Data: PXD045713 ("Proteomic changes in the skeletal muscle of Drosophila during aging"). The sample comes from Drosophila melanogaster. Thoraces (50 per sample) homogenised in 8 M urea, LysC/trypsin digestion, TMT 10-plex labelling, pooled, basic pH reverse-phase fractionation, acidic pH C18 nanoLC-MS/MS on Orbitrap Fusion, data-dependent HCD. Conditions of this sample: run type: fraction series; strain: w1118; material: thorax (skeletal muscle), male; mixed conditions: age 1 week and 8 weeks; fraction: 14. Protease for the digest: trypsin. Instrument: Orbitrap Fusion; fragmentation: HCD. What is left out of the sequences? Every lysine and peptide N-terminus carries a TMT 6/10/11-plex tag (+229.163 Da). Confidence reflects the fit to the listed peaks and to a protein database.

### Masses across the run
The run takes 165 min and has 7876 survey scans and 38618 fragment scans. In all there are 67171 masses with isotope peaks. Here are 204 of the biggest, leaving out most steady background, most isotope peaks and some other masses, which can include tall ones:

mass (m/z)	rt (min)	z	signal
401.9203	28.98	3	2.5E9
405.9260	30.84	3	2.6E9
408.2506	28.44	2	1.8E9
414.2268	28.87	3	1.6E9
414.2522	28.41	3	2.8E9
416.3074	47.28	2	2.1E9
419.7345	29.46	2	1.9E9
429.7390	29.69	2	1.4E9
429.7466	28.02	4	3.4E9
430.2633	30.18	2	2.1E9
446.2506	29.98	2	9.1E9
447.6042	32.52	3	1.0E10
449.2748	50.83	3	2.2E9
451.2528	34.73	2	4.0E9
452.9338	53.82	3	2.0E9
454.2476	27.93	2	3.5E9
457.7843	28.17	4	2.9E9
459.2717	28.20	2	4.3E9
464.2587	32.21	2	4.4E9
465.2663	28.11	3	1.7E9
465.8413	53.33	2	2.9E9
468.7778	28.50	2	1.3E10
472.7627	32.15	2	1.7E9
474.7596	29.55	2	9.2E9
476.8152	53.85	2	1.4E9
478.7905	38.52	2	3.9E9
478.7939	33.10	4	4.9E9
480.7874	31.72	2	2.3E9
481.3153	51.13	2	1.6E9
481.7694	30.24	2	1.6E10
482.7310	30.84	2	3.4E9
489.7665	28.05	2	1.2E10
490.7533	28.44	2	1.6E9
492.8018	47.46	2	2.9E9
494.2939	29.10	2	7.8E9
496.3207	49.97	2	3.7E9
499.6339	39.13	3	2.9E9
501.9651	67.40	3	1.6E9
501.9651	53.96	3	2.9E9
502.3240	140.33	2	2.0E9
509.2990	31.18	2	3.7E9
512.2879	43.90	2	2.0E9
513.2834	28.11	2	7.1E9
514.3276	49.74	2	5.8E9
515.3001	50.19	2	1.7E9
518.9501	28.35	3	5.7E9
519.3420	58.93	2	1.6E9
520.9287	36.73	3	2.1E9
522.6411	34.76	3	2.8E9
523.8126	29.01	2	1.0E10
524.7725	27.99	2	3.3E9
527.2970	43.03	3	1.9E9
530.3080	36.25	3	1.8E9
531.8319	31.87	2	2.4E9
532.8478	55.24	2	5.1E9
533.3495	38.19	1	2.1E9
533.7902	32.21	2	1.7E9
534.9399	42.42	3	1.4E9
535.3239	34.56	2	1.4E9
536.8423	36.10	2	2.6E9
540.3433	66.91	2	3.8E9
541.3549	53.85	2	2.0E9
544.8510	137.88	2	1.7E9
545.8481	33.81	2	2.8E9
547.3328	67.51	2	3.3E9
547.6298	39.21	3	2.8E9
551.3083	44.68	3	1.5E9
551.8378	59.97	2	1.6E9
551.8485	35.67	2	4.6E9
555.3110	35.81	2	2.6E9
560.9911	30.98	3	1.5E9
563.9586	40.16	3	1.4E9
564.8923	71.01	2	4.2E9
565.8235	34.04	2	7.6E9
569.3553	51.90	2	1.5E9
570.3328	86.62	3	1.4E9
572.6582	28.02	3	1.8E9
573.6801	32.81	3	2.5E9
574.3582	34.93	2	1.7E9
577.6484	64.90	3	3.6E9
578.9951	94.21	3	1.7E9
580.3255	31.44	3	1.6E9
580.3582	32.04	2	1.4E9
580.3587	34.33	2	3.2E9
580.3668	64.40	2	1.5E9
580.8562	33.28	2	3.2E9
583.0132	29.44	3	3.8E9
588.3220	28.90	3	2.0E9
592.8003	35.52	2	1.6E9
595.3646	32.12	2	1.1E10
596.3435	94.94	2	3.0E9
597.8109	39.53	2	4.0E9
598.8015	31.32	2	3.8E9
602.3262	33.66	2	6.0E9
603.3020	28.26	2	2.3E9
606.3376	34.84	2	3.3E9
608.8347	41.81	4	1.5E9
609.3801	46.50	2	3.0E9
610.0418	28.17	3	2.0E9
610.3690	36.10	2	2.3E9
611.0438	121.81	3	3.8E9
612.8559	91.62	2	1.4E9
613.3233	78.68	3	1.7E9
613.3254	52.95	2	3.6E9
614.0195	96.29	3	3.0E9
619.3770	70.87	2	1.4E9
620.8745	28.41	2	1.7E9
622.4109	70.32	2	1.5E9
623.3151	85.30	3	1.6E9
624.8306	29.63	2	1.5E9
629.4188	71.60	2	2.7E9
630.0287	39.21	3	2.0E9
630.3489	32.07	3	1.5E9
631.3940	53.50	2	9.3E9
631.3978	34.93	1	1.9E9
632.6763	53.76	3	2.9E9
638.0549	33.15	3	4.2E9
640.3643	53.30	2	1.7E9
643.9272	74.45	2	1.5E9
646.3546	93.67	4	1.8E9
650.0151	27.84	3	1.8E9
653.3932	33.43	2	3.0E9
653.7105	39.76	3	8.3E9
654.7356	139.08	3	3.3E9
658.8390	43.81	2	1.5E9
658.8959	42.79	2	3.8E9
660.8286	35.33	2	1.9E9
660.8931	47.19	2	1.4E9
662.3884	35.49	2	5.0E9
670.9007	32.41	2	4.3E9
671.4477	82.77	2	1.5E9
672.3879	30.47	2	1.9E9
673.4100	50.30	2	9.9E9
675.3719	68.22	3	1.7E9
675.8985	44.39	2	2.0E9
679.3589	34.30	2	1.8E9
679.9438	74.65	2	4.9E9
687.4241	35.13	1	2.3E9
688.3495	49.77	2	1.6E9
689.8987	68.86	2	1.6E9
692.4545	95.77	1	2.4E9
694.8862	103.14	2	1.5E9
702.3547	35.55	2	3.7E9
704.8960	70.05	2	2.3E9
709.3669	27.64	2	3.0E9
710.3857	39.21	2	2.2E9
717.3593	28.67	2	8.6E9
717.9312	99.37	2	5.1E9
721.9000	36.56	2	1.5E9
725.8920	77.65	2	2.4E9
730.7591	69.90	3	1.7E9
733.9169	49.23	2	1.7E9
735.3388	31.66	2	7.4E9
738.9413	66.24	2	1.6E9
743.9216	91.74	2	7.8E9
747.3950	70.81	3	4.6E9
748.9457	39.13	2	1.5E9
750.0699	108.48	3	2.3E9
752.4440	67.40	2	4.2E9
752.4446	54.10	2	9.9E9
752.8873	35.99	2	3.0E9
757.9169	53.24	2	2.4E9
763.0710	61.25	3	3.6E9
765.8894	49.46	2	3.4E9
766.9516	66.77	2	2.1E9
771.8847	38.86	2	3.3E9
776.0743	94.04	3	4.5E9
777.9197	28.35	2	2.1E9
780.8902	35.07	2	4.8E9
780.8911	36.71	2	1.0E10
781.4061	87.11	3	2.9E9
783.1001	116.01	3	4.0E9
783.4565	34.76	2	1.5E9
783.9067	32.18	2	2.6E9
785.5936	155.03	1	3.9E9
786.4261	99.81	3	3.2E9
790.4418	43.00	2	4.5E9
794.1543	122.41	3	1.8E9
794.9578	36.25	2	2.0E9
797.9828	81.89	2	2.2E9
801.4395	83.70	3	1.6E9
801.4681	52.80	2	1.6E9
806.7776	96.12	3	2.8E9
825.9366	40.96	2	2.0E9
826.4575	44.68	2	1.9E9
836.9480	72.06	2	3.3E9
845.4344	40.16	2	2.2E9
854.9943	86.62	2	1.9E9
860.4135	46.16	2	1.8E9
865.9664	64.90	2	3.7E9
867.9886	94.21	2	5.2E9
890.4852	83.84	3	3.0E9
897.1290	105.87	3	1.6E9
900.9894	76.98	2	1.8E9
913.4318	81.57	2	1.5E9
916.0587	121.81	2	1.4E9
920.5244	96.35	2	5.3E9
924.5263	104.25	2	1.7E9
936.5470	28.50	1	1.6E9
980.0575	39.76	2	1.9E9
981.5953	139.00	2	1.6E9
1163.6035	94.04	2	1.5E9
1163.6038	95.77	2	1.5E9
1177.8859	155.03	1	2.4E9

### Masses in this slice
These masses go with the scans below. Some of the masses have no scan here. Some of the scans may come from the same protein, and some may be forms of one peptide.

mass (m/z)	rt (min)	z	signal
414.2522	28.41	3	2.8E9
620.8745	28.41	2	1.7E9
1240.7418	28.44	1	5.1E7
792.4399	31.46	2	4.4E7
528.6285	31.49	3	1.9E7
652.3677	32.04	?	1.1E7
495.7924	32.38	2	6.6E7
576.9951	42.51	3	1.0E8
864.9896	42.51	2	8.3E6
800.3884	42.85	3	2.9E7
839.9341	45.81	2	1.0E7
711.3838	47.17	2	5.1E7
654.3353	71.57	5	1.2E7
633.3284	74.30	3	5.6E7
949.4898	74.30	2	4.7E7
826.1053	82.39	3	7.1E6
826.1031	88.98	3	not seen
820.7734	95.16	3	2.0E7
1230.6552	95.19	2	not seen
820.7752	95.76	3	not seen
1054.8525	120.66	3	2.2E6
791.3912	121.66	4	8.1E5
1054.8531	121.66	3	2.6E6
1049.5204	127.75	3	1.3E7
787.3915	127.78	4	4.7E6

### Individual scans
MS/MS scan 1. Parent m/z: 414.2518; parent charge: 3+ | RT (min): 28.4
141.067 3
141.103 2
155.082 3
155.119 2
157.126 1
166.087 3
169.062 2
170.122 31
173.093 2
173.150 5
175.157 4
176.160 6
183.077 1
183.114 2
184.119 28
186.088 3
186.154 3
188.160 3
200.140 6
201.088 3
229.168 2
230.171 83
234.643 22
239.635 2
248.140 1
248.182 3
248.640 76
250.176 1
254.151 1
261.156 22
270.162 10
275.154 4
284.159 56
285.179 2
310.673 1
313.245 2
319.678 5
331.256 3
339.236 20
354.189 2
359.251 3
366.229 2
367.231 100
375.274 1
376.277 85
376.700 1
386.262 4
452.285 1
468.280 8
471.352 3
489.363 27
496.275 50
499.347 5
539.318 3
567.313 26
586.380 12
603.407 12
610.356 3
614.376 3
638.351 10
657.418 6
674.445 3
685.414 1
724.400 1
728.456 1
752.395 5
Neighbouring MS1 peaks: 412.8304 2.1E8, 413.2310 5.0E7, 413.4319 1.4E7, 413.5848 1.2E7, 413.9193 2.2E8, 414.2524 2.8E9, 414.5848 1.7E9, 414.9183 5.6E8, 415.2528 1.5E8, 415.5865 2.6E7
Putative IDs:
1. HEAANLK | 99%
Labelled peaks: 367.231: b(1); 376.277: y(1); 230.171: intact tag; 248.640: b(2)^2+; 284.159: b(3)^2+; 496.275: b(2); 184.119: b(1)^2+; 489.363: y(2); 567.313: b(3); 339.236: a(1); 603.407: y(3); 586.380: y(3)-17; 638.351: b(4); 468.280: a(2); 657.418: y(4)-17; 752.395: b(5); 319.678: b(4)^2+; 275.154: b(3)-18^2+; 186.088: internal AN; 674.445: y(4); 539.318: a(3); 610.356: a(4); 201.088: internal EA; 471.352: y(2)-18; 359.251: y(1)-17; 173.093: internal EA-28; 239.635: b(2)-18^2+; 376.700: b(5)^2+; 728.456: y(5)-17; 310.673: b(4)-18^2+; 183.077: internal EA-18; 724.400: a(5)

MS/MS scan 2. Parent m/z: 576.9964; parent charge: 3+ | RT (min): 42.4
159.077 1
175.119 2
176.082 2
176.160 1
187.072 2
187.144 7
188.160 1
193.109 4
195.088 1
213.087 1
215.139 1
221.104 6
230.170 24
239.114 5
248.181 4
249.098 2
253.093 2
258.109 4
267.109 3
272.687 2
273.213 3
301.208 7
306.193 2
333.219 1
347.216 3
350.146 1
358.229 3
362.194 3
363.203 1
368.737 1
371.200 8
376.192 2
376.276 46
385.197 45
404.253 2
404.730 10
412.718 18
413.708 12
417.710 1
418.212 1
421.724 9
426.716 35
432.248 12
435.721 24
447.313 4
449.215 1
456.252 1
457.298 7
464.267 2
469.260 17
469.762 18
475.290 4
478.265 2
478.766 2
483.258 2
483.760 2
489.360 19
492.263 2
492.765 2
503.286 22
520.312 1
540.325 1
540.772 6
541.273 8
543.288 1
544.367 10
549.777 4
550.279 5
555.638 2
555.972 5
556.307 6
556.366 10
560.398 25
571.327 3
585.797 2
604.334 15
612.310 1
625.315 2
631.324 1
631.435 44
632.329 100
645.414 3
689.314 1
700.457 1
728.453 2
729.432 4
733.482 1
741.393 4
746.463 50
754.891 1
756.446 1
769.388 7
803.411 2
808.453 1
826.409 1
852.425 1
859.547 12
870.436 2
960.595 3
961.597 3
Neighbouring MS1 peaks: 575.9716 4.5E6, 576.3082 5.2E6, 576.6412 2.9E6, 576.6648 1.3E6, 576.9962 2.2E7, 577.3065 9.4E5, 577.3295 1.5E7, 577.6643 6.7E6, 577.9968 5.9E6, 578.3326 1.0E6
Putative IDs:
1. AMAEHTIDAAIK | 99%
Labelled peaks: 632.329: b(4); 746.463: y(5); 376.276: y(1); 385.197: b(5)^2+; 631.435: y(4); 426.716: b(6)-18^2+; 560.398: y(3); 230.170: intact tag; 435.721: b(6)^2+; 503.286: b(3); 489.360: y(2); 604.334: a(4); 432.248: b(2); 859.547: y(6); 187.144: internal TI-28; 301.208: b(1); 769.388: b(5); 540.772: b(8)-18^2+; 221.104: internal HT-18; 550.279: b(8)^2+ M+1; 239.114: internal HT; 258.109: internal DAA; 549.777: b(8)^2+; 741.393: a(5); 475.290: a(3); 729.432: y(5)-17; 961.597: y(7) M+1; 960.595: y(7); 571.327: parent-17^3+; 267.109: internal EH; 273.213: a(1); 483.760: b(7)-18^2+ M+1; 483.258: b(7)-18^2+; 376.192: b(5)-18^2+; 404.253: a(2); 728.453: y(5)-18; 187.072: internal DA; 870.436: b(6); 249.098: internal EH-18; 492.765: b(7)^2+ M+1; 492.263: b(7)^2+; 159.077: internal DA-28; 215.139: internal TI; 540.325: y(8)-18^2+; 852.425: b(6)-18

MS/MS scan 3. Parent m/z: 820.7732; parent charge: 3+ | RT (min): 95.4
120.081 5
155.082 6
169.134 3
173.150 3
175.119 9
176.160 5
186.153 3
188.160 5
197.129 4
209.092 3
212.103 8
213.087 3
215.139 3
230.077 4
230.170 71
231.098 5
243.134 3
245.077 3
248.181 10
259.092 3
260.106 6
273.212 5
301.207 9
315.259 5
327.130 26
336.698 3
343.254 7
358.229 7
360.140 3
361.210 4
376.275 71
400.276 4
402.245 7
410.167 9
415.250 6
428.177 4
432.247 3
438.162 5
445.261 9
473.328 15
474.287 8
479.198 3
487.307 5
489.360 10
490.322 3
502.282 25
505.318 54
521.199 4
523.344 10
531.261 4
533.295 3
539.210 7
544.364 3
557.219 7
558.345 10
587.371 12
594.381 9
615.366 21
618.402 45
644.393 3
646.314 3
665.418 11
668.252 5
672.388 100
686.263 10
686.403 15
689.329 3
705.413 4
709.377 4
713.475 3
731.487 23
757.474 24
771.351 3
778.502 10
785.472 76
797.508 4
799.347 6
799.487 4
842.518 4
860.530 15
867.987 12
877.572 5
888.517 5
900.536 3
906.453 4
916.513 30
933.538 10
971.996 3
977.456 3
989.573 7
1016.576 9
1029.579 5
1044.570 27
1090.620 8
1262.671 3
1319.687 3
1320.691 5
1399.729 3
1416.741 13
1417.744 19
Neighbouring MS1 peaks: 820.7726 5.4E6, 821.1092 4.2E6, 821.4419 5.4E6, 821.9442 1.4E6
Putative IDs:
1. AGGSLGLMQPGGDTEELLEK | 99%
Labelled peaks: 672.388: b(6); 785.472: b(7); 376.275: y(1); 230.170: intact tag; 505.318: y(2); 618.402: y(3); 916.513: b(8); 1044.570: b(9); 327.130: internal PGGD; 502.282: b(4); 757.474: a(7); 731.487: y(4); 615.366: b(5); 1417.744: y(11) M+1; 860.530: y(5); 1416.741: y(11); 587.371: a(5); 1016.576: a(9); 301.207: b(1); 474.287: a(4); 212.103: internal PGG; 1090.620: y(7); 358.229: b(2); 989.573: y(6); 557.219: internal PGGDTE; 415.250: b(3); 260.106: internal MQ; 155.082: internal PG; 487.307: y(2)-18; 273.212: a(1); 231.098: internal TE; 888.517: a(8); 230.077: internal GGD; 842.518: y(5)-18; 428.177: internal PGGDT; 213.087: internal TE-18; 215.139: internal EL-28; 644.393: a(6); 1319.687: y(10); 360.140: internal TEE; 259.092: internal EE; 713.475: y(4)-18; 243.134: internal EL; 1262.671: y(9)

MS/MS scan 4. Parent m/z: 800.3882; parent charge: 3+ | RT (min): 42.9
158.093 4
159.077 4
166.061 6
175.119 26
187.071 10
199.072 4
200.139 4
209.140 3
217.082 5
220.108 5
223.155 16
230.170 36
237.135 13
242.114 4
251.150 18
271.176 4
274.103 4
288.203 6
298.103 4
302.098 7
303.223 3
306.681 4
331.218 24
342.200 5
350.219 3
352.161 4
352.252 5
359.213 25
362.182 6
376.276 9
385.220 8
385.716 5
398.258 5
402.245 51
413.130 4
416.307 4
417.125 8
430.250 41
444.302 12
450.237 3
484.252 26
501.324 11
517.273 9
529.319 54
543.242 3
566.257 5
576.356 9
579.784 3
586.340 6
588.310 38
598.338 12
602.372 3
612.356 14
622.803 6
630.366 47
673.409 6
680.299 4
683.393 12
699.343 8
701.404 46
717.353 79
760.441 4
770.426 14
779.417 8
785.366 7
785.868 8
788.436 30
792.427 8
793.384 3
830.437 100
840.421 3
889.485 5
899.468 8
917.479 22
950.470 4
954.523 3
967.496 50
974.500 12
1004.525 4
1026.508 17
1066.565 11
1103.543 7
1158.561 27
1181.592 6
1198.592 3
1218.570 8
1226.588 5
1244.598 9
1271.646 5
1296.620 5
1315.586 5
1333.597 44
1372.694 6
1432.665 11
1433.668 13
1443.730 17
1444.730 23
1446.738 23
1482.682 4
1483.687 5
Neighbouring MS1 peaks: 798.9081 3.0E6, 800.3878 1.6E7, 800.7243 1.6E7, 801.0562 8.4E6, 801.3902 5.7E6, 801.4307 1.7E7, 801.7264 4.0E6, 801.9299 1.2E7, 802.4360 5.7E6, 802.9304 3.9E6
Putative IDs:
1. EAVTASEGEDDVHLEADNIR | 99%
Labelled peaks: 830.437: y(7); 717.353: y(6); 529.319: b(3); 402.245: y(3); 967.496: y(8); 630.366: b(4); 701.404: b(5); 1333.597: b(11); 430.250: b(2); 588.310: y(5); 230.170: intact tag; 788.436: b(6); 484.252: y(8)^2+; 175.119: y(1); 359.213: b(1); 331.218: a(1); 917.479: b(7); 251.150: internal HL; 223.155: internal HL-28; 770.426: b(6)-18; 612.356: b(4)-18; 1433.668: b(12) M+1; 237.135: internal VH; 974.500: b(8); 683.393: b(5)-18; 1432.665: b(12); 501.324: a(3); 1066.565: y(9); 187.071: internal EG; 517.273: y(4); 385.220: y(3)-17; 1218.570: b(10); 699.343: y(6)-18; 899.468: b(7)-18; 785.868: b(13)^2+ M+1; 417.125: internal GEDD; 1103.543: b(9); 302.098: internal GED; 785.366: b(13)^2+; 1181.592: y(10); 288.203: y(2); 673.409: a(5); 217.082: internal SE; 889.485: a(7); 1296.620: y(11); 1483.687: y(13) M+1; 1315.586: b(11)-18; 159.077: internal AS; 760.441: a(6); 274.103: internal SEG; 158.093: y(1)-17; 1482.682: y(13); 352.161: internal DVH; 950.470: y(8)-17; 199.072: internal SE-18; 271.176: y(2)-17; 209.140: internal VH-28; 602.372: a(4); 350.219: internal VHL

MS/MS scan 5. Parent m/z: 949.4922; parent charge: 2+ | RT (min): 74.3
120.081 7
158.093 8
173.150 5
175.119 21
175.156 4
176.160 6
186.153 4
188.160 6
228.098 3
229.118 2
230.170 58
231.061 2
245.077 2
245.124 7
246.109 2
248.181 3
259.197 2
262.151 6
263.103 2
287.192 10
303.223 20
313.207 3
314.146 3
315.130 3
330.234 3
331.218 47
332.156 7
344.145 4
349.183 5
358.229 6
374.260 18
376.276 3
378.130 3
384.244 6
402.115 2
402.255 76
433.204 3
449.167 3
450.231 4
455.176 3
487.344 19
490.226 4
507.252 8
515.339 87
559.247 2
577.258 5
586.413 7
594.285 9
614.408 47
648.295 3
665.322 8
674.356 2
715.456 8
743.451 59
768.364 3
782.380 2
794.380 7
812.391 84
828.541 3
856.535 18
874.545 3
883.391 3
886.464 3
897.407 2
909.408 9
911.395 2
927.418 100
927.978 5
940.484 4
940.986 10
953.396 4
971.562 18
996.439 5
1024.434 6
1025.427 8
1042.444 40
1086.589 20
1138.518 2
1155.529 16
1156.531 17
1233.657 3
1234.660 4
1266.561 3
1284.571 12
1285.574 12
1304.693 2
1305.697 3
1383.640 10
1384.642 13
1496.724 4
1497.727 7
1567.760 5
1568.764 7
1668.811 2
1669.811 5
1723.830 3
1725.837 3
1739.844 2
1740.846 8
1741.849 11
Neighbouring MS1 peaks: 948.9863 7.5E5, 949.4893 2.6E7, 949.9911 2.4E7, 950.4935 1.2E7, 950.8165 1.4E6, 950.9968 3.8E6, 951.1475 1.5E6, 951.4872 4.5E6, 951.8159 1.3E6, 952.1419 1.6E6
Putative IDs:
1. TALVELDDFASGTSSR | 99%
Labelled peaks: 927.418: y(9); 515.339: b(3); 812.391: y(8); 402.255: b(2); 743.451: b(5); 230.170: intact tag; 614.408: b(4); 331.218: b(1); 1042.444: y(10); 175.119: y(1); 1086.589: b(8); 303.223: a(1); 487.344: a(3); 971.562: b(7); 856.535: b(6); 374.260: a(2); 1156.531: y(11) M+1; 1155.529: y(11); 1384.642: y(13) M+1; 1285.574: y(12) M+1; 1284.571: y(12); 1383.640: y(13); 909.408: y(9)-18; 594.285: y(6); 507.252: y(5); 1025.427: y(10)-17; 158.093: y(1)-17; 715.456: a(5); 665.322: y(7); 586.413: a(4); 1568.764: y(15) M+1; 120.081: immonium F; 332.156: y(3)-17; 1497.727: y(14) M+1; 245.124: y(2)-17; 794.380: y(8)-18; 262.151: y(2); 1024.434: y(10)-18; 384.244: b(2)-18; 349.183: y(3); 1567.760: y(15); 577.258: y(6)-17; 940.484: parent-18^2+; 490.226: y(5)-17; 450.231: y(4); 1496.724: y(14); 344.145: internal LDD; 1234.660: b(9) M+1; 828.541: a(6); 1266.561: y(12)-18; 1233.657: b(9); 449.167: internal DDFA; 433.204: y(4)-17; 228.098: internal SGT-18; 648.295: y(7)-17; 1305.697: b(10) M+1; 378.130: internal DDF; 1304.693: b(10); 231.061: internal DD; 246.109: internal SGT; 229.118: internal VE; 263.103: internal DF

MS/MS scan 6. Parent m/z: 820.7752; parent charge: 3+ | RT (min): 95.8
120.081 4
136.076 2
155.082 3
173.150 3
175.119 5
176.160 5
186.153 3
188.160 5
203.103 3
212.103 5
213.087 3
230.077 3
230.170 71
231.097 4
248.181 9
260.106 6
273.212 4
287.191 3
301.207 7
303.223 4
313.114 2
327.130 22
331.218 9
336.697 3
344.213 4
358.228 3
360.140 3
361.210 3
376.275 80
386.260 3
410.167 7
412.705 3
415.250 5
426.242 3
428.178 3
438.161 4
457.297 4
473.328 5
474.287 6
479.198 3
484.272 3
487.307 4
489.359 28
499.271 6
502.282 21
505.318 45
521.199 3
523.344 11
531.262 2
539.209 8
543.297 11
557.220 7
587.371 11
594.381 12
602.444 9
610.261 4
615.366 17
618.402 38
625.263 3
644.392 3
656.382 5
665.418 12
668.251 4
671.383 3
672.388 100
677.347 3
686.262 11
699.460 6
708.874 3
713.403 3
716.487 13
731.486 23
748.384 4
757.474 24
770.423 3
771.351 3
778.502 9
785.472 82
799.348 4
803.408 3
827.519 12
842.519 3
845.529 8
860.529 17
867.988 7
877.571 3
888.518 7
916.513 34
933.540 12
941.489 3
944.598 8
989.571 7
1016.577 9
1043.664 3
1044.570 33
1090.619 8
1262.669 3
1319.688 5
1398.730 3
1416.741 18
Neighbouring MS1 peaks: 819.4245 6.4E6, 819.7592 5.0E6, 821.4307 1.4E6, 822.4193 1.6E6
Same precursor as scan 3 and at about the same time. Recurring here: scan 3's y(3), y(4), y(5), y(6), y(7), y(9), y(10) and y(11).
Putative IDs:
1. AGGSLGLMQPGGDTEELLEK | 99%
Labelled peaks: 672.388: b(6); 785.472: b(7); 376.275: y(1); 230.170: intact tag; 505.318: y(2); 618.402: y(3); 916.513: b(8); 1044.570: b(9); 757.474: a(7); 731.486: y(4); 327.130: internal PGGD; 502.282: b(4); 1416.741: y(11); 860.529: y(5); 615.366: b(5); 587.371: a(5); 1016.577: a(9); 1090.619: y(7); 989.571: y(6); 301.207: b(1); 557.220: internal PGGDTE; 888.518: a(8); 474.287: a(4); 260.106: internal MQ; 212.103: internal PGG; 1319.688: y(10); 415.250: b(3); 487.307: y(2)-18; 273.212: a(1); 231.097: internal TE; 358.228: b(2); 842.519: y(5)-18; 708.874: y(11)^2+; 155.082: internal PG; 230.077: internal GGD; 360.140: internal TEE; 1398.730: y(11)-18; 1262.669: y(9); 428.178: internal PGGDT; 213.087: internal TE-18; 484.272: b(4)-18; 644.392: a(6); 203.103: internal TE-28

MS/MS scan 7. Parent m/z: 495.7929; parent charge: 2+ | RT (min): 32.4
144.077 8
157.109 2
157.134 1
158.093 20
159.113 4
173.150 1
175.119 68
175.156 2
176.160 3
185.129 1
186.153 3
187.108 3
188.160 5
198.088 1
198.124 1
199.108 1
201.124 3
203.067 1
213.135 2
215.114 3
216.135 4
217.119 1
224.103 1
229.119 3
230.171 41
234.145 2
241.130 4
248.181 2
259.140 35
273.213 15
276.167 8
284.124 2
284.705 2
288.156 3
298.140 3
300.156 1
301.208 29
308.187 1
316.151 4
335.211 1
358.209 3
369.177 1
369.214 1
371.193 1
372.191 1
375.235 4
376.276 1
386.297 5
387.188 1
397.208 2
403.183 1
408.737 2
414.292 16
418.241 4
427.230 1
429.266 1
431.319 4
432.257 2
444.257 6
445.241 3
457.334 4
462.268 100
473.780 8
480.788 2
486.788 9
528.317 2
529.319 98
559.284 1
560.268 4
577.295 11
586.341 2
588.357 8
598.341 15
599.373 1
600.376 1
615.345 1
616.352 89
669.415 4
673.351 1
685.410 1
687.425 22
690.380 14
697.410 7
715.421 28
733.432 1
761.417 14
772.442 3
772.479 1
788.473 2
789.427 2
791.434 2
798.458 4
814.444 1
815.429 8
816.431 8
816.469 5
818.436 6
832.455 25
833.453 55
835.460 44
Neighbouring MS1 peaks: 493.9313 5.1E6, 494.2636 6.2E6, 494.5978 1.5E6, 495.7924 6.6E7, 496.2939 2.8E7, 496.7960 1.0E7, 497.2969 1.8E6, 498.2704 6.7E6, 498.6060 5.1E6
Putative IDs:
1. ALDSVTR | 60%
2. AIDSVTR | 40%
Mass alone cannot separate the I and L versions.
Labelled peaks under the best match: 462.268: y(4); 529.319: b(3); 616.352: b(4); 175.119: y(1); 230.171: intact tag; 259.140: y(2)-17; 301.208: b(1); 715.421: b(5); 687.425: a(5); 158.093: y(1)-17; 414.292: b(2); 598.341: b(4)-18; 273.213: a(1); 690.380: y(6); 577.295: y(5); 486.788: parent-18^2+; 588.357: a(4); 276.167: y(2); 697.410: b(5)-18; 444.257: y(4)-18; 386.297: a(2); 816.469: b(6); 316.151: internal LDS; 560.268: y(5)-17; 375.235: y(3); 159.113: internal SV-28; 798.458: b(6)-18; 445.241: y(4)-17; 298.140: internal LDS-18; 187.108: internal SV; 358.209: y(3)-17; 229.119: internal LD; 288.156: internal SVT; 201.124: internal VT; 788.473: a(6); 157.109: y(1)-18; 403.183: internal DSVT; 203.067: internal DS; 673.351: y(6)-17; 559.284: y(5)-18

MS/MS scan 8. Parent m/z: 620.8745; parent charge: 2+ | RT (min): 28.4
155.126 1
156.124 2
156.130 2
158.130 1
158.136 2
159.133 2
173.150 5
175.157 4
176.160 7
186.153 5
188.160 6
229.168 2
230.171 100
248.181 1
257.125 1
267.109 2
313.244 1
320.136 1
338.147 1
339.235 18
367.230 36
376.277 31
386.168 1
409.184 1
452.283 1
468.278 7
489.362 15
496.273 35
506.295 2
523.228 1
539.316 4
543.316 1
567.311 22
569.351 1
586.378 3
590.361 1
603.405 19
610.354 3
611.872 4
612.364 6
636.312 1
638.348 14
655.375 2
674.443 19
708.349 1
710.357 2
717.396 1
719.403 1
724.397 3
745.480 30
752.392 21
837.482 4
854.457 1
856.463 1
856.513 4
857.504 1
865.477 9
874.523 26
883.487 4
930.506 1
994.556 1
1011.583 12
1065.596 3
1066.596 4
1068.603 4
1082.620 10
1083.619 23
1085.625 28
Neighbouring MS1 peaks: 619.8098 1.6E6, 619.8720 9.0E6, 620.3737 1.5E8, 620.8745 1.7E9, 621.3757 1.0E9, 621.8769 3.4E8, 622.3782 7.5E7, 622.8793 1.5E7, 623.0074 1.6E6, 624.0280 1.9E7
Same neutral mass as scan 1, at another charge and at about the same time. The peaks in common include that scan's b(2), b(3), b(4), b(5), y(1), y(2), y(3) and y(4).
Putative IDs:
1. HEAANLK | 99%
Labelled peaks: 230.171: intact tag; 367.230: b(1); 496.273: b(2); 376.277: y(1); 745.480: y(5); 874.523: y(6); 567.311: b(3); 752.392: b(5); 674.443: y(4); 603.405: y(3); 339.235: a(1); 489.362: y(2); 638.348: b(4); 865.477: b(6); 468.278: a(2); 612.364: parent-17^2+; 837.482: a(6); 611.872: parent-18^2+; 856.513: y(6)-18; 539.316: a(3); 610.354: a(4); 586.378: y(3)-17; 724.397: a(5); 857.504: y(6)-17; 257.125: internal AAN; 386.168: internal EAAN

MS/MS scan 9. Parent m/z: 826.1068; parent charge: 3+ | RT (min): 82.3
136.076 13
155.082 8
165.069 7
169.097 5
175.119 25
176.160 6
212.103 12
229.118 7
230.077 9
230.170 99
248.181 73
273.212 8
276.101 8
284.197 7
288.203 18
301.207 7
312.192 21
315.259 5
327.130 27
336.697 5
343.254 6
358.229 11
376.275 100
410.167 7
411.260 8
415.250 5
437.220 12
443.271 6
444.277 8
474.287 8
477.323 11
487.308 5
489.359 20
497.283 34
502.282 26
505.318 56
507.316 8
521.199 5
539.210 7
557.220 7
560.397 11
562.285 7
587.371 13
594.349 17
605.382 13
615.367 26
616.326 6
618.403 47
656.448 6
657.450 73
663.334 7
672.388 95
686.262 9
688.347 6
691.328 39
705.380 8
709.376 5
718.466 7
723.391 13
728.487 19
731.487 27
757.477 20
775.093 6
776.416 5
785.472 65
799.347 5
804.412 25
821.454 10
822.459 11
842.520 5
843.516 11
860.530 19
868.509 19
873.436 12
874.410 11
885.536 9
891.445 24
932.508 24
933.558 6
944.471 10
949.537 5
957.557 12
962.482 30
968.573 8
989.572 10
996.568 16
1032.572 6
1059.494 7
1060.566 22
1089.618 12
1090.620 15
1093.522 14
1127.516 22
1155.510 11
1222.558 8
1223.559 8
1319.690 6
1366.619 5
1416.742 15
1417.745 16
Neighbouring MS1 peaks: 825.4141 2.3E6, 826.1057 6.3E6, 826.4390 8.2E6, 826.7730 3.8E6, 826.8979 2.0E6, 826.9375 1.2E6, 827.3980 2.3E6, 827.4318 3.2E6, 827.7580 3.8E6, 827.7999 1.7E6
Against scan 6, the neutral mass is about 15.99 Da heavier. Shared peaks include that scan's y(2), y(3), y(4), y(5), y(6), y(7), y(10) and y(11). Moved by the same mass: that scan's b(8) to 932.508, b(9) to 1060.566.
Putative IDs:
1. AGGSLGLM(ox)QPGGDTEELLEK | 99%
Labelled peaks: 376.275: y(1); 230.170: intact tag; 672.388: b(6); 785.472: b(7); 505.318: y(2); 618.403: y(3); 327.130: internal PGGD; 731.487: y(4); 502.282: b(4); 615.367: b(5); 932.508: b(8); 1060.566: b(9); 757.477: a(7); 868.509: b(8)-64; 860.530: y(5); 1417.745: y(11) M+1; 996.568: b(9)-64; 1090.620: y(7); 1416.742: y(11); 587.371: a(5); 212.103: internal PGG; 358.229: b(2); 989.572: y(6); 230.077: internal GGD; 273.212: a(1); 474.287: a(4); 284.197: internal LGL; 301.207: b(1); 557.220: internal PGGDTE; 1032.572: a(9); 1319.690: y(10); 487.308: y(2)-18; 415.250: b(3); 842.520: y(5)-18

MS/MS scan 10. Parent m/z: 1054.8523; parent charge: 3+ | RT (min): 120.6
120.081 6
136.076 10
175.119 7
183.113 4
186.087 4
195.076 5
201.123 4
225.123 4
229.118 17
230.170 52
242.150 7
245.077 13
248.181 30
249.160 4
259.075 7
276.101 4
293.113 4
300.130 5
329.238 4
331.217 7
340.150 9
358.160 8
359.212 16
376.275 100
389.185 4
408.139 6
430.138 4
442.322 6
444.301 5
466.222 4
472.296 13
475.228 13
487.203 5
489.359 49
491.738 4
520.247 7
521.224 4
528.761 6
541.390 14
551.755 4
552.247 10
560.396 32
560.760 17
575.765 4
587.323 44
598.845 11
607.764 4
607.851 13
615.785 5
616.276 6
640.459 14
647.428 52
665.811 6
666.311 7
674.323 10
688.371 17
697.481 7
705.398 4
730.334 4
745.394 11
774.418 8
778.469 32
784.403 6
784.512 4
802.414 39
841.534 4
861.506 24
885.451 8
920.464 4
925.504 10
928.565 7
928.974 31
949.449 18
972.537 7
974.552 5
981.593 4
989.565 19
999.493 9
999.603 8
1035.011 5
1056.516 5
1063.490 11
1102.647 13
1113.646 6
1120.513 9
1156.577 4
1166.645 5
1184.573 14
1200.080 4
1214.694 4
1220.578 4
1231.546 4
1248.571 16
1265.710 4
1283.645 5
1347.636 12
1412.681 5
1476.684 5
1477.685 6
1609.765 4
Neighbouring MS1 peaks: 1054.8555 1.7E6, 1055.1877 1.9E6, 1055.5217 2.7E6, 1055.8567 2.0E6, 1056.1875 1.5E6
Putative IDs:
1. EIDTNM(ox)NGQVELDEYLQM(ox)MSAIK | 99%
Labelled peaks: 376.275: y(1); 230.170: intact tag; 647.428: y(4); 489.359: y(2); 587.323: b(3); 802.414: b(5); 778.469: y(5); 560.396: y(3); 861.506: y(6)-64; 989.565: y(7)-64; 949.449: b(6); 229.118: internal ID; 688.371: b(4); 1248.571: b(9); 359.212: b(1); 1184.573: b(9)-64; 472.296: b(2); 245.077: internal DE; 1102.647: y(8)-64; 1347.636: b(10); 1063.490: b(7); 925.504: y(6); 136.076: immonium Y; 552.247: internal YLQM(ox); 1120.513: b(8); 340.150: internal ELD-18; 999.493: b(7)-64; 358.160: internal ELD; 774.418: a(5); 885.451: b(6)-64; 242.150: internal LQ; 331.217: a(1); 1477.685: b(11) M+1; 408.139: internal DEY; 784.403: b(5)-18; 1412.681: b(11)-64; 1056.516: b(8)-64; 1283.645: b(10)-64; 444.301: a(2); 1476.684: b(11); 1166.645: y(8); 487.203: internal ELDE; 300.130: internal NGQ; 1265.710: y(9)-64; 1231.546: b(9)-17; 276.101: internal QM(ox); 521.224: internal LDEY; 186.087: internal GQ; 1220.578: a(9); 201.123: internal ID-28; 293.113: internal EY; 389.185: internal LQM(ox)

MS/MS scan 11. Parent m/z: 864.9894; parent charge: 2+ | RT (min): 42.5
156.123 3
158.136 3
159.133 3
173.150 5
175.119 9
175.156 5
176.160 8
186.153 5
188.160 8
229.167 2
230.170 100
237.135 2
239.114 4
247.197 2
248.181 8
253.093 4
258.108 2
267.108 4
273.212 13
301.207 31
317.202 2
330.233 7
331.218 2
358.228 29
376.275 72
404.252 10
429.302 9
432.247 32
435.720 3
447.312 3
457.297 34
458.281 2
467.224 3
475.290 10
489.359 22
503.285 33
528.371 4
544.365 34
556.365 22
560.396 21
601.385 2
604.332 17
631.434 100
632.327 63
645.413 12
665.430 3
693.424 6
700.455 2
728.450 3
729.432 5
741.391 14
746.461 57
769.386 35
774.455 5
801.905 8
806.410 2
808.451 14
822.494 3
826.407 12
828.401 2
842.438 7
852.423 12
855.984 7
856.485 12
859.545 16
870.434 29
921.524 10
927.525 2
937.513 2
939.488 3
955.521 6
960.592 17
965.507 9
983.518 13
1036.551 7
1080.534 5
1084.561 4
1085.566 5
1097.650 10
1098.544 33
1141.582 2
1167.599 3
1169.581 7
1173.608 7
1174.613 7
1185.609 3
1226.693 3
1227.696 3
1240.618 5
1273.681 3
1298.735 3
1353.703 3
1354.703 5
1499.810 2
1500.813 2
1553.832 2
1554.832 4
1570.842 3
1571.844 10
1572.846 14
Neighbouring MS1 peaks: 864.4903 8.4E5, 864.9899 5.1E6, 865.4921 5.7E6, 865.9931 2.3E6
Same neutral mass as scan 2, at another charge and at about the same time. Recurring here: scan 2's b(6)^2+, y(1), y(2), y(3), y(4), y(5), y(6) and y(7).
Putative IDs:
1. AMAEHTIDAAIK | 99%
Labelled peaks: 230.170: intact tag; 631.434: y(4); 376.275: y(1); 632.327: b(4); 746.461: y(5); 769.386: b(5); 1098.544: b(8); 503.285: b(3); 432.247: b(2); 301.207: b(1); 870.434: b(6); 489.359: y(2); 560.396: y(3); 960.592: y(7); 604.332: a(4); 859.545: y(6); 741.391: a(5); 983.518: b(7); 273.212: a(1); 856.485: parent-18^2+ M+1; 852.423: b(6)-18; 475.290: a(3); 1097.650: y(8); 404.252: a(2); 965.507: b(7)-18; 1169.581: b(9); 855.984: parent-18^2+; 842.438: a(6); 955.521: a(7); 1240.618: b(10); 1080.534: b(8)-18; 1354.703: b(11) M+1; 729.432: y(5)-17; 239.114: internal HT; 267.108: internal EH; 1353.703: b(11); 435.720: b(6)^2+; 1227.696: y(9) M+1; 728.450: y(5)-18; 1226.693: y(9); 467.224: internal HTID; 258.108: internal DAA; 1141.582: a(9)

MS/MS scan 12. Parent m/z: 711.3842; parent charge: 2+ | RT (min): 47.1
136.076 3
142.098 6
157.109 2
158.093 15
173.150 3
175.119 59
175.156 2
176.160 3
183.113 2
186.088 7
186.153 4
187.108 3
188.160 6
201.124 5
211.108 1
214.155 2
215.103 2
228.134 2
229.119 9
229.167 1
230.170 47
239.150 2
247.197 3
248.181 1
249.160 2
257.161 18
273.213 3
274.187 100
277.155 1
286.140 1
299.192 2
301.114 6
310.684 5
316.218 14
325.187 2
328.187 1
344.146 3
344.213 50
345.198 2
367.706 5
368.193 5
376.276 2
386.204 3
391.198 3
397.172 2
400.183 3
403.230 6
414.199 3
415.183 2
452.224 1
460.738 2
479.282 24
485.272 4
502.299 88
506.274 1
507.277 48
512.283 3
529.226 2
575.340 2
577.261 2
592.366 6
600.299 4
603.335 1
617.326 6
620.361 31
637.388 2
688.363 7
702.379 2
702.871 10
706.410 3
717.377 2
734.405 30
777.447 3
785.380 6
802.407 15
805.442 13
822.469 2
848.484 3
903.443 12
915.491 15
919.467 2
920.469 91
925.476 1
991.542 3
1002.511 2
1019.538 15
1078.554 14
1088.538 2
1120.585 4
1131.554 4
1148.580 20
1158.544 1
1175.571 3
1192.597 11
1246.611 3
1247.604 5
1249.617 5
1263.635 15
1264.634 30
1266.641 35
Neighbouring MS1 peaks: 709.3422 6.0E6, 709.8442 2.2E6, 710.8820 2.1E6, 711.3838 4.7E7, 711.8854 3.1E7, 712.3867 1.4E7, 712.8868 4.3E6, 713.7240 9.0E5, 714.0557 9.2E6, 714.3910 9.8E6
Putative IDs:
1. NYLNADVEVR | 99%
Labelled peaks: 274.187: y(2); 920.469: b(6); 502.299: y(4); 175.119: y(1); 344.213: b(1); 507.277: b(2); 230.170: intact tag; 620.361: b(3); 734.405: b(4); 479.282: a(2); 1148.580: b(8); 257.161: y(2)-17; 915.491: y(8); 802.407: y(7); 158.093: y(1)-17; 1019.538: b(7); 1078.554: y(9); 316.218: a(1); 805.442: b(5); 903.443: b(6)-17; 702.871: parent-17^2+; 229.119: internal VE; 688.363: y(6); 186.088: internal NA; 592.366: a(3); 617.326: y(5); 301.114: internal NAD; 403.230: y(3); 785.380: y(7)-17; 201.124: internal VE-28; 485.272: y(4)-17; 1131.554: b(8)-17; 600.299: y(5)-17; 1120.585: a(8); 777.447: a(5); 386.204: y(3)-17; 706.410: a(4); 136.076: immonium Y; 991.542: a(7); 414.199: internal LNAD; 391.198: internal YLN; 344.146: internal DVE; 187.108: internal DV-28; 400.183: internal NADV; 702.379: parent-18^2+; 215.103: internal DV; 415.183: internal ADVE; 1002.511: b(7)-17; 249.160: internal YL-28; 157.109: y(1)-18; 228.134: internal LN; 717.377: b(4)-17; 328.187: internal VEV; 603.335: b(3)-17; 277.155: internal YL; 286.140: internal ADV; 211.108: internal VE-18

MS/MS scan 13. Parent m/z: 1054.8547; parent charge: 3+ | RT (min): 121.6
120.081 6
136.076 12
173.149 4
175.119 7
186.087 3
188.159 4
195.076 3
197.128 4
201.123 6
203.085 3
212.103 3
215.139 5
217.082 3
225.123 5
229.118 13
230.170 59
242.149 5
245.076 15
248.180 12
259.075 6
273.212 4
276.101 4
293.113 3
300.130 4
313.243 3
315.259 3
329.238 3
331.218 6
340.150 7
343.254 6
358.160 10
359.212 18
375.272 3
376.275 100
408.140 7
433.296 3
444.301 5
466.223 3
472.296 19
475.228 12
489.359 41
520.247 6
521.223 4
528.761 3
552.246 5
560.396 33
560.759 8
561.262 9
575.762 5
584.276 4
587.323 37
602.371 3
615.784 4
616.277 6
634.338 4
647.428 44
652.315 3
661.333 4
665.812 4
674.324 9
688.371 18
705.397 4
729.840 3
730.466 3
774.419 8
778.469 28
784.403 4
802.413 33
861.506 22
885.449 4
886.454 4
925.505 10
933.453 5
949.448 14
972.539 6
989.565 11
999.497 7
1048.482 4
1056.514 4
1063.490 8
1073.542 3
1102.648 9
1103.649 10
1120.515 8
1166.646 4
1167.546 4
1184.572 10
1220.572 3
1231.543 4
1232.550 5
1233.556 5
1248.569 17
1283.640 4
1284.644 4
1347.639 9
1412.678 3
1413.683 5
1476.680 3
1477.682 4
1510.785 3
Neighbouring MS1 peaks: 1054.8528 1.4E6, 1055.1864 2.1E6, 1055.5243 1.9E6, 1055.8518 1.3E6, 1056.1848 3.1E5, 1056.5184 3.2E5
Same precursor as scan 10. Recurring here: scan 10's b(11), y(1), y(2), y(3), y(4), y(5), y(6) and y(8).
Putative IDs:
1. EIDTNM(ox)NGQVELDEYLQM(ox)MSAIK | 99%
Labelled peaks: 376.275: y(1); 230.170: intact tag; 647.428: y(4); 489.359: y(2); 587.323: b(3); 560.396: y(3); 802.413: b(5); 778.469: y(5); 861.506: y(6)-64; 472.296: b(2); 359.212: b(1); 688.371: b(4); 1248.569: b(9); 245.076: internal DE; 949.448: b(6); 229.118: internal ID; 136.076: immonium Y; 989.565: y(7)-64; 358.160: internal ELD; 925.505: y(6); 1184.572: b(9)-64; 1103.649: y(8)-64 M+1; 1347.639: b(10); 1102.648: y(8)-64; 1120.515: b(8); 774.419: a(5); 1063.490: b(7); 340.150: internal ELD-18; 408.140: internal DEY; 999.497: b(7)-64; 331.218: a(1); 201.123: internal ID-28; 444.301: a(2); 552.246: internal YLQM(ox); 1233.556: b(9)-17 M+2; 242.149: internal LQ; 1232.550: b(9)-17 M+1; 1413.683: b(11)-64 M+1; 1284.644: b(10)-64 M+1; 886.454: b(6)-64 M+1; 885.449: b(6)-64; 300.130: internal NGQ; 1477.682: b(11) M+1; 1283.640: b(10)-64; 276.101: internal QM(ox); 521.223: internal LDEY; 784.403: b(5)-18; 1231.543: b(9)-17; 1166.646: y(8); 1056.514: b(8)-64; 1412.678: b(11)-64; 1476.680: b(11); 217.082: internal DT; 1220.572: a(9); 186.087: internal GQ; 293.113: internal EY

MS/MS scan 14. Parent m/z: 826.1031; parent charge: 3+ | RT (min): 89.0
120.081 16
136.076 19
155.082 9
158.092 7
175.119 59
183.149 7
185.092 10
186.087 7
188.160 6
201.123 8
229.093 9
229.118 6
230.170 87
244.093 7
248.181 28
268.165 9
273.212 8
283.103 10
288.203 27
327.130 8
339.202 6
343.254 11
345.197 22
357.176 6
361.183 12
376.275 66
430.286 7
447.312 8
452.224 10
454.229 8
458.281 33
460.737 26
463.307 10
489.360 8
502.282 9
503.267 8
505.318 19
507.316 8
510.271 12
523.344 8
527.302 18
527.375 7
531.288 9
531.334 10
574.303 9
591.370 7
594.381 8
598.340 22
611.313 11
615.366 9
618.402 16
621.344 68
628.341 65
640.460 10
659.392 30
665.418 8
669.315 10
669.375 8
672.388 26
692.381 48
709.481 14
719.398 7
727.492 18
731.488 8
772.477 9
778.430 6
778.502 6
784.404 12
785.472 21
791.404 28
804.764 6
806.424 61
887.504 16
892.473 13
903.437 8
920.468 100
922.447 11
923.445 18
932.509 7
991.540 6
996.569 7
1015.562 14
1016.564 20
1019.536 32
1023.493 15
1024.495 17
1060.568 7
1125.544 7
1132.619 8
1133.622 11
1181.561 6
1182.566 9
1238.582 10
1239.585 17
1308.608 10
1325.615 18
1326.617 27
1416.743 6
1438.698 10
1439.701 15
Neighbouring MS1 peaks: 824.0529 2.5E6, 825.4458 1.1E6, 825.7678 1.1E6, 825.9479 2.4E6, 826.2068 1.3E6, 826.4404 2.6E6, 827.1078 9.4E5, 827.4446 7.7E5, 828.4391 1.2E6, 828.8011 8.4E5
Same precursor as scan 9, but 7 min later. Recurring here: scan 9's b(7), b(8), b(9), y(1), y(2), y(3), y(4) and y(11).
Putative IDs:
1. AGGSLGLM(ox)QPGGDTEELLEK | 90%
Labelled peaks: 230.170: intact tag; 376.275: y(1); 672.388: b(6); 785.472: b(7); 505.318: y(2); 618.402: y(3); 615.366: b(5); 502.282: b(4); 273.212: a(1); 731.488: y(4); 996.569: b(9)-64; 932.509: b(8); 1060.568: b(9); 1416.743: y(11)

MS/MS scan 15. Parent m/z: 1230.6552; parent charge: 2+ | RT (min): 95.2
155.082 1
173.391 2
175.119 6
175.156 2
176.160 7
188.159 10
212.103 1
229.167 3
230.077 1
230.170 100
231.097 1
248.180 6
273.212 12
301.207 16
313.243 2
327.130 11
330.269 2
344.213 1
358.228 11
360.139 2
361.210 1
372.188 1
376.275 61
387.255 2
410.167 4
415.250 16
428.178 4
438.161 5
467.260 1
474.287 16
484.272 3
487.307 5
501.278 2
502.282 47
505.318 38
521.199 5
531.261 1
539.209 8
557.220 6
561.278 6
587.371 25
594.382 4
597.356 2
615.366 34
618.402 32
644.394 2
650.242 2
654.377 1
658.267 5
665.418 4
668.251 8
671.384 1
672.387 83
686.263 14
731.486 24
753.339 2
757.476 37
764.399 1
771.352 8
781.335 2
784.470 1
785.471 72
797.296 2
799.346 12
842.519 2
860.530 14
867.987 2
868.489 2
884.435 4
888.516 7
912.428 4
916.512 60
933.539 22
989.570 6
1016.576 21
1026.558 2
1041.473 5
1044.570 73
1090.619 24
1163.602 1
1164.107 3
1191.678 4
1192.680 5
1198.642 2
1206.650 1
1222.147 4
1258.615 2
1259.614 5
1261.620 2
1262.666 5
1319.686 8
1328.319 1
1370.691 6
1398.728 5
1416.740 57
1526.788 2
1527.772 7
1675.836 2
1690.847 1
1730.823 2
The same neutral mass as scan 3, in a different charge state and at about the same time. Shared peaks include that scan's y(3), y(4), y(5), y(6), y(7), y(9), y(10) and y(11).
Putative IDs:
1. AGGSLGLMQPGGDTEELLEK | 99%
Labelled peaks: 230.170: intact tag; 672.387: b(6); 1044.570: b(9); 785.471: b(7); 376.275: y(1); 916.512: b(8); 1416.740: y(11); 502.282: b(4); 505.318: y(2); 757.476: a(7); 615.366: b(5); 618.402: y(3); 587.371: a(5); 731.486: y(4); 1090.619: y(7); 1016.576: a(9); 301.207: b(1); 415.250: b(3); 474.287: a(4); 860.530: y(5); 273.212: a(1); 327.130: internal PGGD; 358.228: b(2); 1319.686: y(10); 1527.772: y(12)-17; 888.516: a(8); 557.220: internal PGGDTE; 989.570: y(6); 1370.691: b(13); 1262.666: y(9); 487.307: y(2)-18; 1398.728: y(11)-18; 1222.147: parent-17^2+; 428.178: internal PGGDT; 484.272: b(4)-18; 1526.788: y(12)-18; 1675.836: y(13); 1026.558: b(9)-18; 644.394: a(6); 597.356: b(5)-18; 360.139: internal TEE; 387.255: a(3); 1198.642: b(11); 842.519: y(5)-18; 230.077: internal GGD; 212.103: internal PGG; 654.377: b(6)-18; 231.097: internal TE; 155.082: internal PG

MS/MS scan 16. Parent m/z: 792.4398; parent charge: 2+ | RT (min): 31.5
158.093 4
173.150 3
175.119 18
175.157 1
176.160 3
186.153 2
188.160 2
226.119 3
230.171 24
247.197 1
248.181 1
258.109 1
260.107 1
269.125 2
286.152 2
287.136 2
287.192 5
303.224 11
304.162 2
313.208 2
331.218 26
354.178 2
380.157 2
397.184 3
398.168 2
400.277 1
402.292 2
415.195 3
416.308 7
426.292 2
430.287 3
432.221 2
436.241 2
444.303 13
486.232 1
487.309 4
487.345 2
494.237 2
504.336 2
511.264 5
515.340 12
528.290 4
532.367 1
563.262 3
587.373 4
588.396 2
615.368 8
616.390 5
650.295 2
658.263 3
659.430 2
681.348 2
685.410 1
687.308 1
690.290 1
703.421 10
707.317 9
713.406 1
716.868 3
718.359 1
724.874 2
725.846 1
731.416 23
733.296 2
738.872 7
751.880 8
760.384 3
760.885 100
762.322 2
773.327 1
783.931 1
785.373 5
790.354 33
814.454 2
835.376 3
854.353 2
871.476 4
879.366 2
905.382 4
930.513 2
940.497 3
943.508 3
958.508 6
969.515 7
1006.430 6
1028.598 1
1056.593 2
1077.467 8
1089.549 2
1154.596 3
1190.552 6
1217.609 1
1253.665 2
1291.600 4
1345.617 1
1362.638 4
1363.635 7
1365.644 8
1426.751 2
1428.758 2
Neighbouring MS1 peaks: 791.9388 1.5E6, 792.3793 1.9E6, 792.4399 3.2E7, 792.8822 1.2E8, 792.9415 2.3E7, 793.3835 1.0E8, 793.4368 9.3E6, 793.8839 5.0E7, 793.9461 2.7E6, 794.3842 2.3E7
Putative IDs:
1. TVGQPSSGLPQQR | 99%
Labelled peaks: 331.218: b(1); 230.171: intact tag; 175.119: y(1); 303.224: a(1); 615.368: b(4); 969.515: y(9); 511.264: y(4)-17; 587.373: a(4); 158.093: y(1)-17; 528.290: y(4); 487.309: b(3); 430.287: b(2); 1154.596: y(11); 943.508: b(8); 1056.593: b(9); 286.152: y(2)-17; 402.292: a(2); 1253.665: y(12); 1028.598: a(9); 783.931: parent-17^2+

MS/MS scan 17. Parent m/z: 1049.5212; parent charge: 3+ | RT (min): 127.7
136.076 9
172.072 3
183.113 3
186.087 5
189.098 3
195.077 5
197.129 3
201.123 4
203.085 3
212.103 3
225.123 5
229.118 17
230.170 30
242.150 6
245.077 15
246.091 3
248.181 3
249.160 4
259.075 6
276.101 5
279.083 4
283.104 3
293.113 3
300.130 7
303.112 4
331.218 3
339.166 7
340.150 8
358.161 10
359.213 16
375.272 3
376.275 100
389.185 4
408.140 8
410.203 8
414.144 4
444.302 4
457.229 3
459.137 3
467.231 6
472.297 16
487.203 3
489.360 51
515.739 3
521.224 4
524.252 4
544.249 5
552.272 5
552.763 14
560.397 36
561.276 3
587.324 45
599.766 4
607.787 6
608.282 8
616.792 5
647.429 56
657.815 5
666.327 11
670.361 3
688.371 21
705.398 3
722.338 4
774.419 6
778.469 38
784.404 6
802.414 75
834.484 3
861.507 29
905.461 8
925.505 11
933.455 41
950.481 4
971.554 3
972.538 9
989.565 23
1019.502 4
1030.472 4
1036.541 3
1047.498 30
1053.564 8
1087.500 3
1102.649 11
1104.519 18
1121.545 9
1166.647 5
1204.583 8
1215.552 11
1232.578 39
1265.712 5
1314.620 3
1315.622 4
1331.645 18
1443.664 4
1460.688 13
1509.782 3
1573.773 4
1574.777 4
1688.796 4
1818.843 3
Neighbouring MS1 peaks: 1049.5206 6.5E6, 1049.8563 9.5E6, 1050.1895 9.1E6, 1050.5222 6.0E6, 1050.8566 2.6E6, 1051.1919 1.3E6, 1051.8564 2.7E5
Relative to scan 10, this peptide measures about 15.99 Da lighter. Shared peaks include scan 10's b(5), y(1), y(2), y(3), y(4), y(5), y(6) and y(8). Shifted by that mass: scan 10's b(6) to 933.455, b(7) to 1047.498, b(8) to 1104.519, b(9) to 1232.578, b(10) to 1331.645.
Putative IDs:
1. EIDTNMNGQVELDEYLQM(ox)MSAIK | 99%
Labelled peaks: 376.275: y(1); 802.414: b(5); 647.429: y(4); 489.360: y(2); 587.324: b(3); 933.455: b(6); 1232.578: b(9); 778.469: y(5); 560.397: y(3); 1047.498: b(7); 230.170: intact tag; 861.507: y(6)-64; 989.565: y(7)-64; 688.371: b(4); 1331.645: b(10); 1104.519: b(8); 229.118: internal ID; 359.213: b(1); 472.297: b(2); 245.077: internal DE; 1460.688: b(11); 925.505: y(6); 1215.552: b(9)-17; 1102.649: y(8)-64; 358.161: internal ELD; 136.076: immonium Y; 905.461: a(6); 340.150: internal ELD-18; 408.140: internal DEY; 1053.564: y(7); 1204.583: a(9); 300.130: internal NGQ; 774.419: a(5); 242.150: internal LQ; 784.404: b(5)-18; 1265.712: y(9)-64; 276.101: internal QM(ox); 186.087: internal GQ; 1166.647: y(8); 1574.777: b(12) M+1; 279.083: internal M(ox)M; 1688.796: b(13); 303.112: internal MNG; 201.123: internal ID-28; 1573.773: b(12); 521.224: internal LDEY; 1315.622: b(10)-17 M+1; 444.302: a(2); 1019.502: a(7); 1443.664: b(11)-17; 389.185: internal LQM(ox); 1030.472: b(7)-17; 293.113: internal EY; 1314.620: b(10)-17; 487.203: internal ELDE; 246.091: internal NM; 457.229: internal VELD; 331.218: a(1); 172.072: internal NG; 670.361: b(4)-18; 1087.500: b(8)-17; 1509.782: y(11)-64; 1036.541: y(7)-17

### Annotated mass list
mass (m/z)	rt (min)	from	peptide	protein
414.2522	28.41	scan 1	HEAANLK	Gpo1
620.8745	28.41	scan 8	HEAANLK	Gpo1
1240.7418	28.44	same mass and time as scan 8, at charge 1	HEAANLK	Gpo1
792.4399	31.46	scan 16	TVGQPSSGLPQQR	Cp190
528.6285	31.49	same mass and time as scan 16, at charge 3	TVGQPSSGLPQQR	Cp190
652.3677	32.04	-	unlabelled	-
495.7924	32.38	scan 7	ALDSVTR (I or L uncertain)	Gpo1
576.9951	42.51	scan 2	AMAEHTIDAAIK	Gpo1
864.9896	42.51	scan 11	AMAEHTIDAAIK	Gpo1
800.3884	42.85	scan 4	EAVTASEGEDDVHLEADNIR	Cp190
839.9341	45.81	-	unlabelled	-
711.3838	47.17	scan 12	NYLNADVEVR	Gpo1
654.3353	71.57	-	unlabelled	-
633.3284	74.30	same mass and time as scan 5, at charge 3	TALVELDDFASGTSSR	Gpo1
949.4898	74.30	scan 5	TALVELDDFASGTSSR	Gpo1
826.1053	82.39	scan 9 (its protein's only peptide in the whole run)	AGGSLGLM(ox)QPGGDTEELLEK	Transmembrane protein 192 (B5RJF0) (rests on one peptide)
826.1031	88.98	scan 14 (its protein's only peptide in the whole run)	AGGSLGLM(ox)QPGGDTEELLEK	Transmembrane protein 192 (B5RJF0) (rests on one peptide)
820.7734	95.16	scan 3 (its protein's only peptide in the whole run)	AGGSLGLMQPGGDTEELLEK	Transmembrane protein 192 (B5RJF0) (rests on one peptide)
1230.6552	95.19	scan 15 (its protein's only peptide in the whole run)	AGGSLGLMQPGGDTEELLEK	Transmembrane protein 192 (B5RJF0) (rests on one peptide)
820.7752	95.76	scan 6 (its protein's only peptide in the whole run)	AGGSLGLMQPGGDTEELLEK	Transmembrane protein 192 (B5RJF0) (rests on one peptide)
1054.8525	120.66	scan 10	EIDTNM(ox)NGQVELDEYLQM(ox)MSAIK	Gpo1
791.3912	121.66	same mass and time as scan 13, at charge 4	EIDTNM(ox)NGQVELDEYLQM(ox)MSAIK	Gpo1
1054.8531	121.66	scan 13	EIDTNM(ox)NGQVELDEYLQM(ox)MSAIK	Gpo1
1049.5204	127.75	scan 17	EIDTNMNGQVELDEYLQM(ox)MSAIK	Gpo1
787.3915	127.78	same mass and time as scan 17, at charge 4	EIDTNMNGQVELDEYLQM(ox)MSAIK	Gpo1

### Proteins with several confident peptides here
- Scans 1, 2, 5, 7, 8, 10, 11, 12, 13 and 17: 6 peptides of Glycerol-3-phosphate dehydrogenase (Gpo1, Q7K569). These scans cover residues 79-85, 89-104, 374-383, 435-446, 665-687 and 707-713 of its 724 residues.
- Scans 4 and 16: 2 peptides of Centrosome-associated zinc finger protein Cp190 (Cp190, Q24478). These scans cover residues 145-157 and 933-952 of its 1096 residues.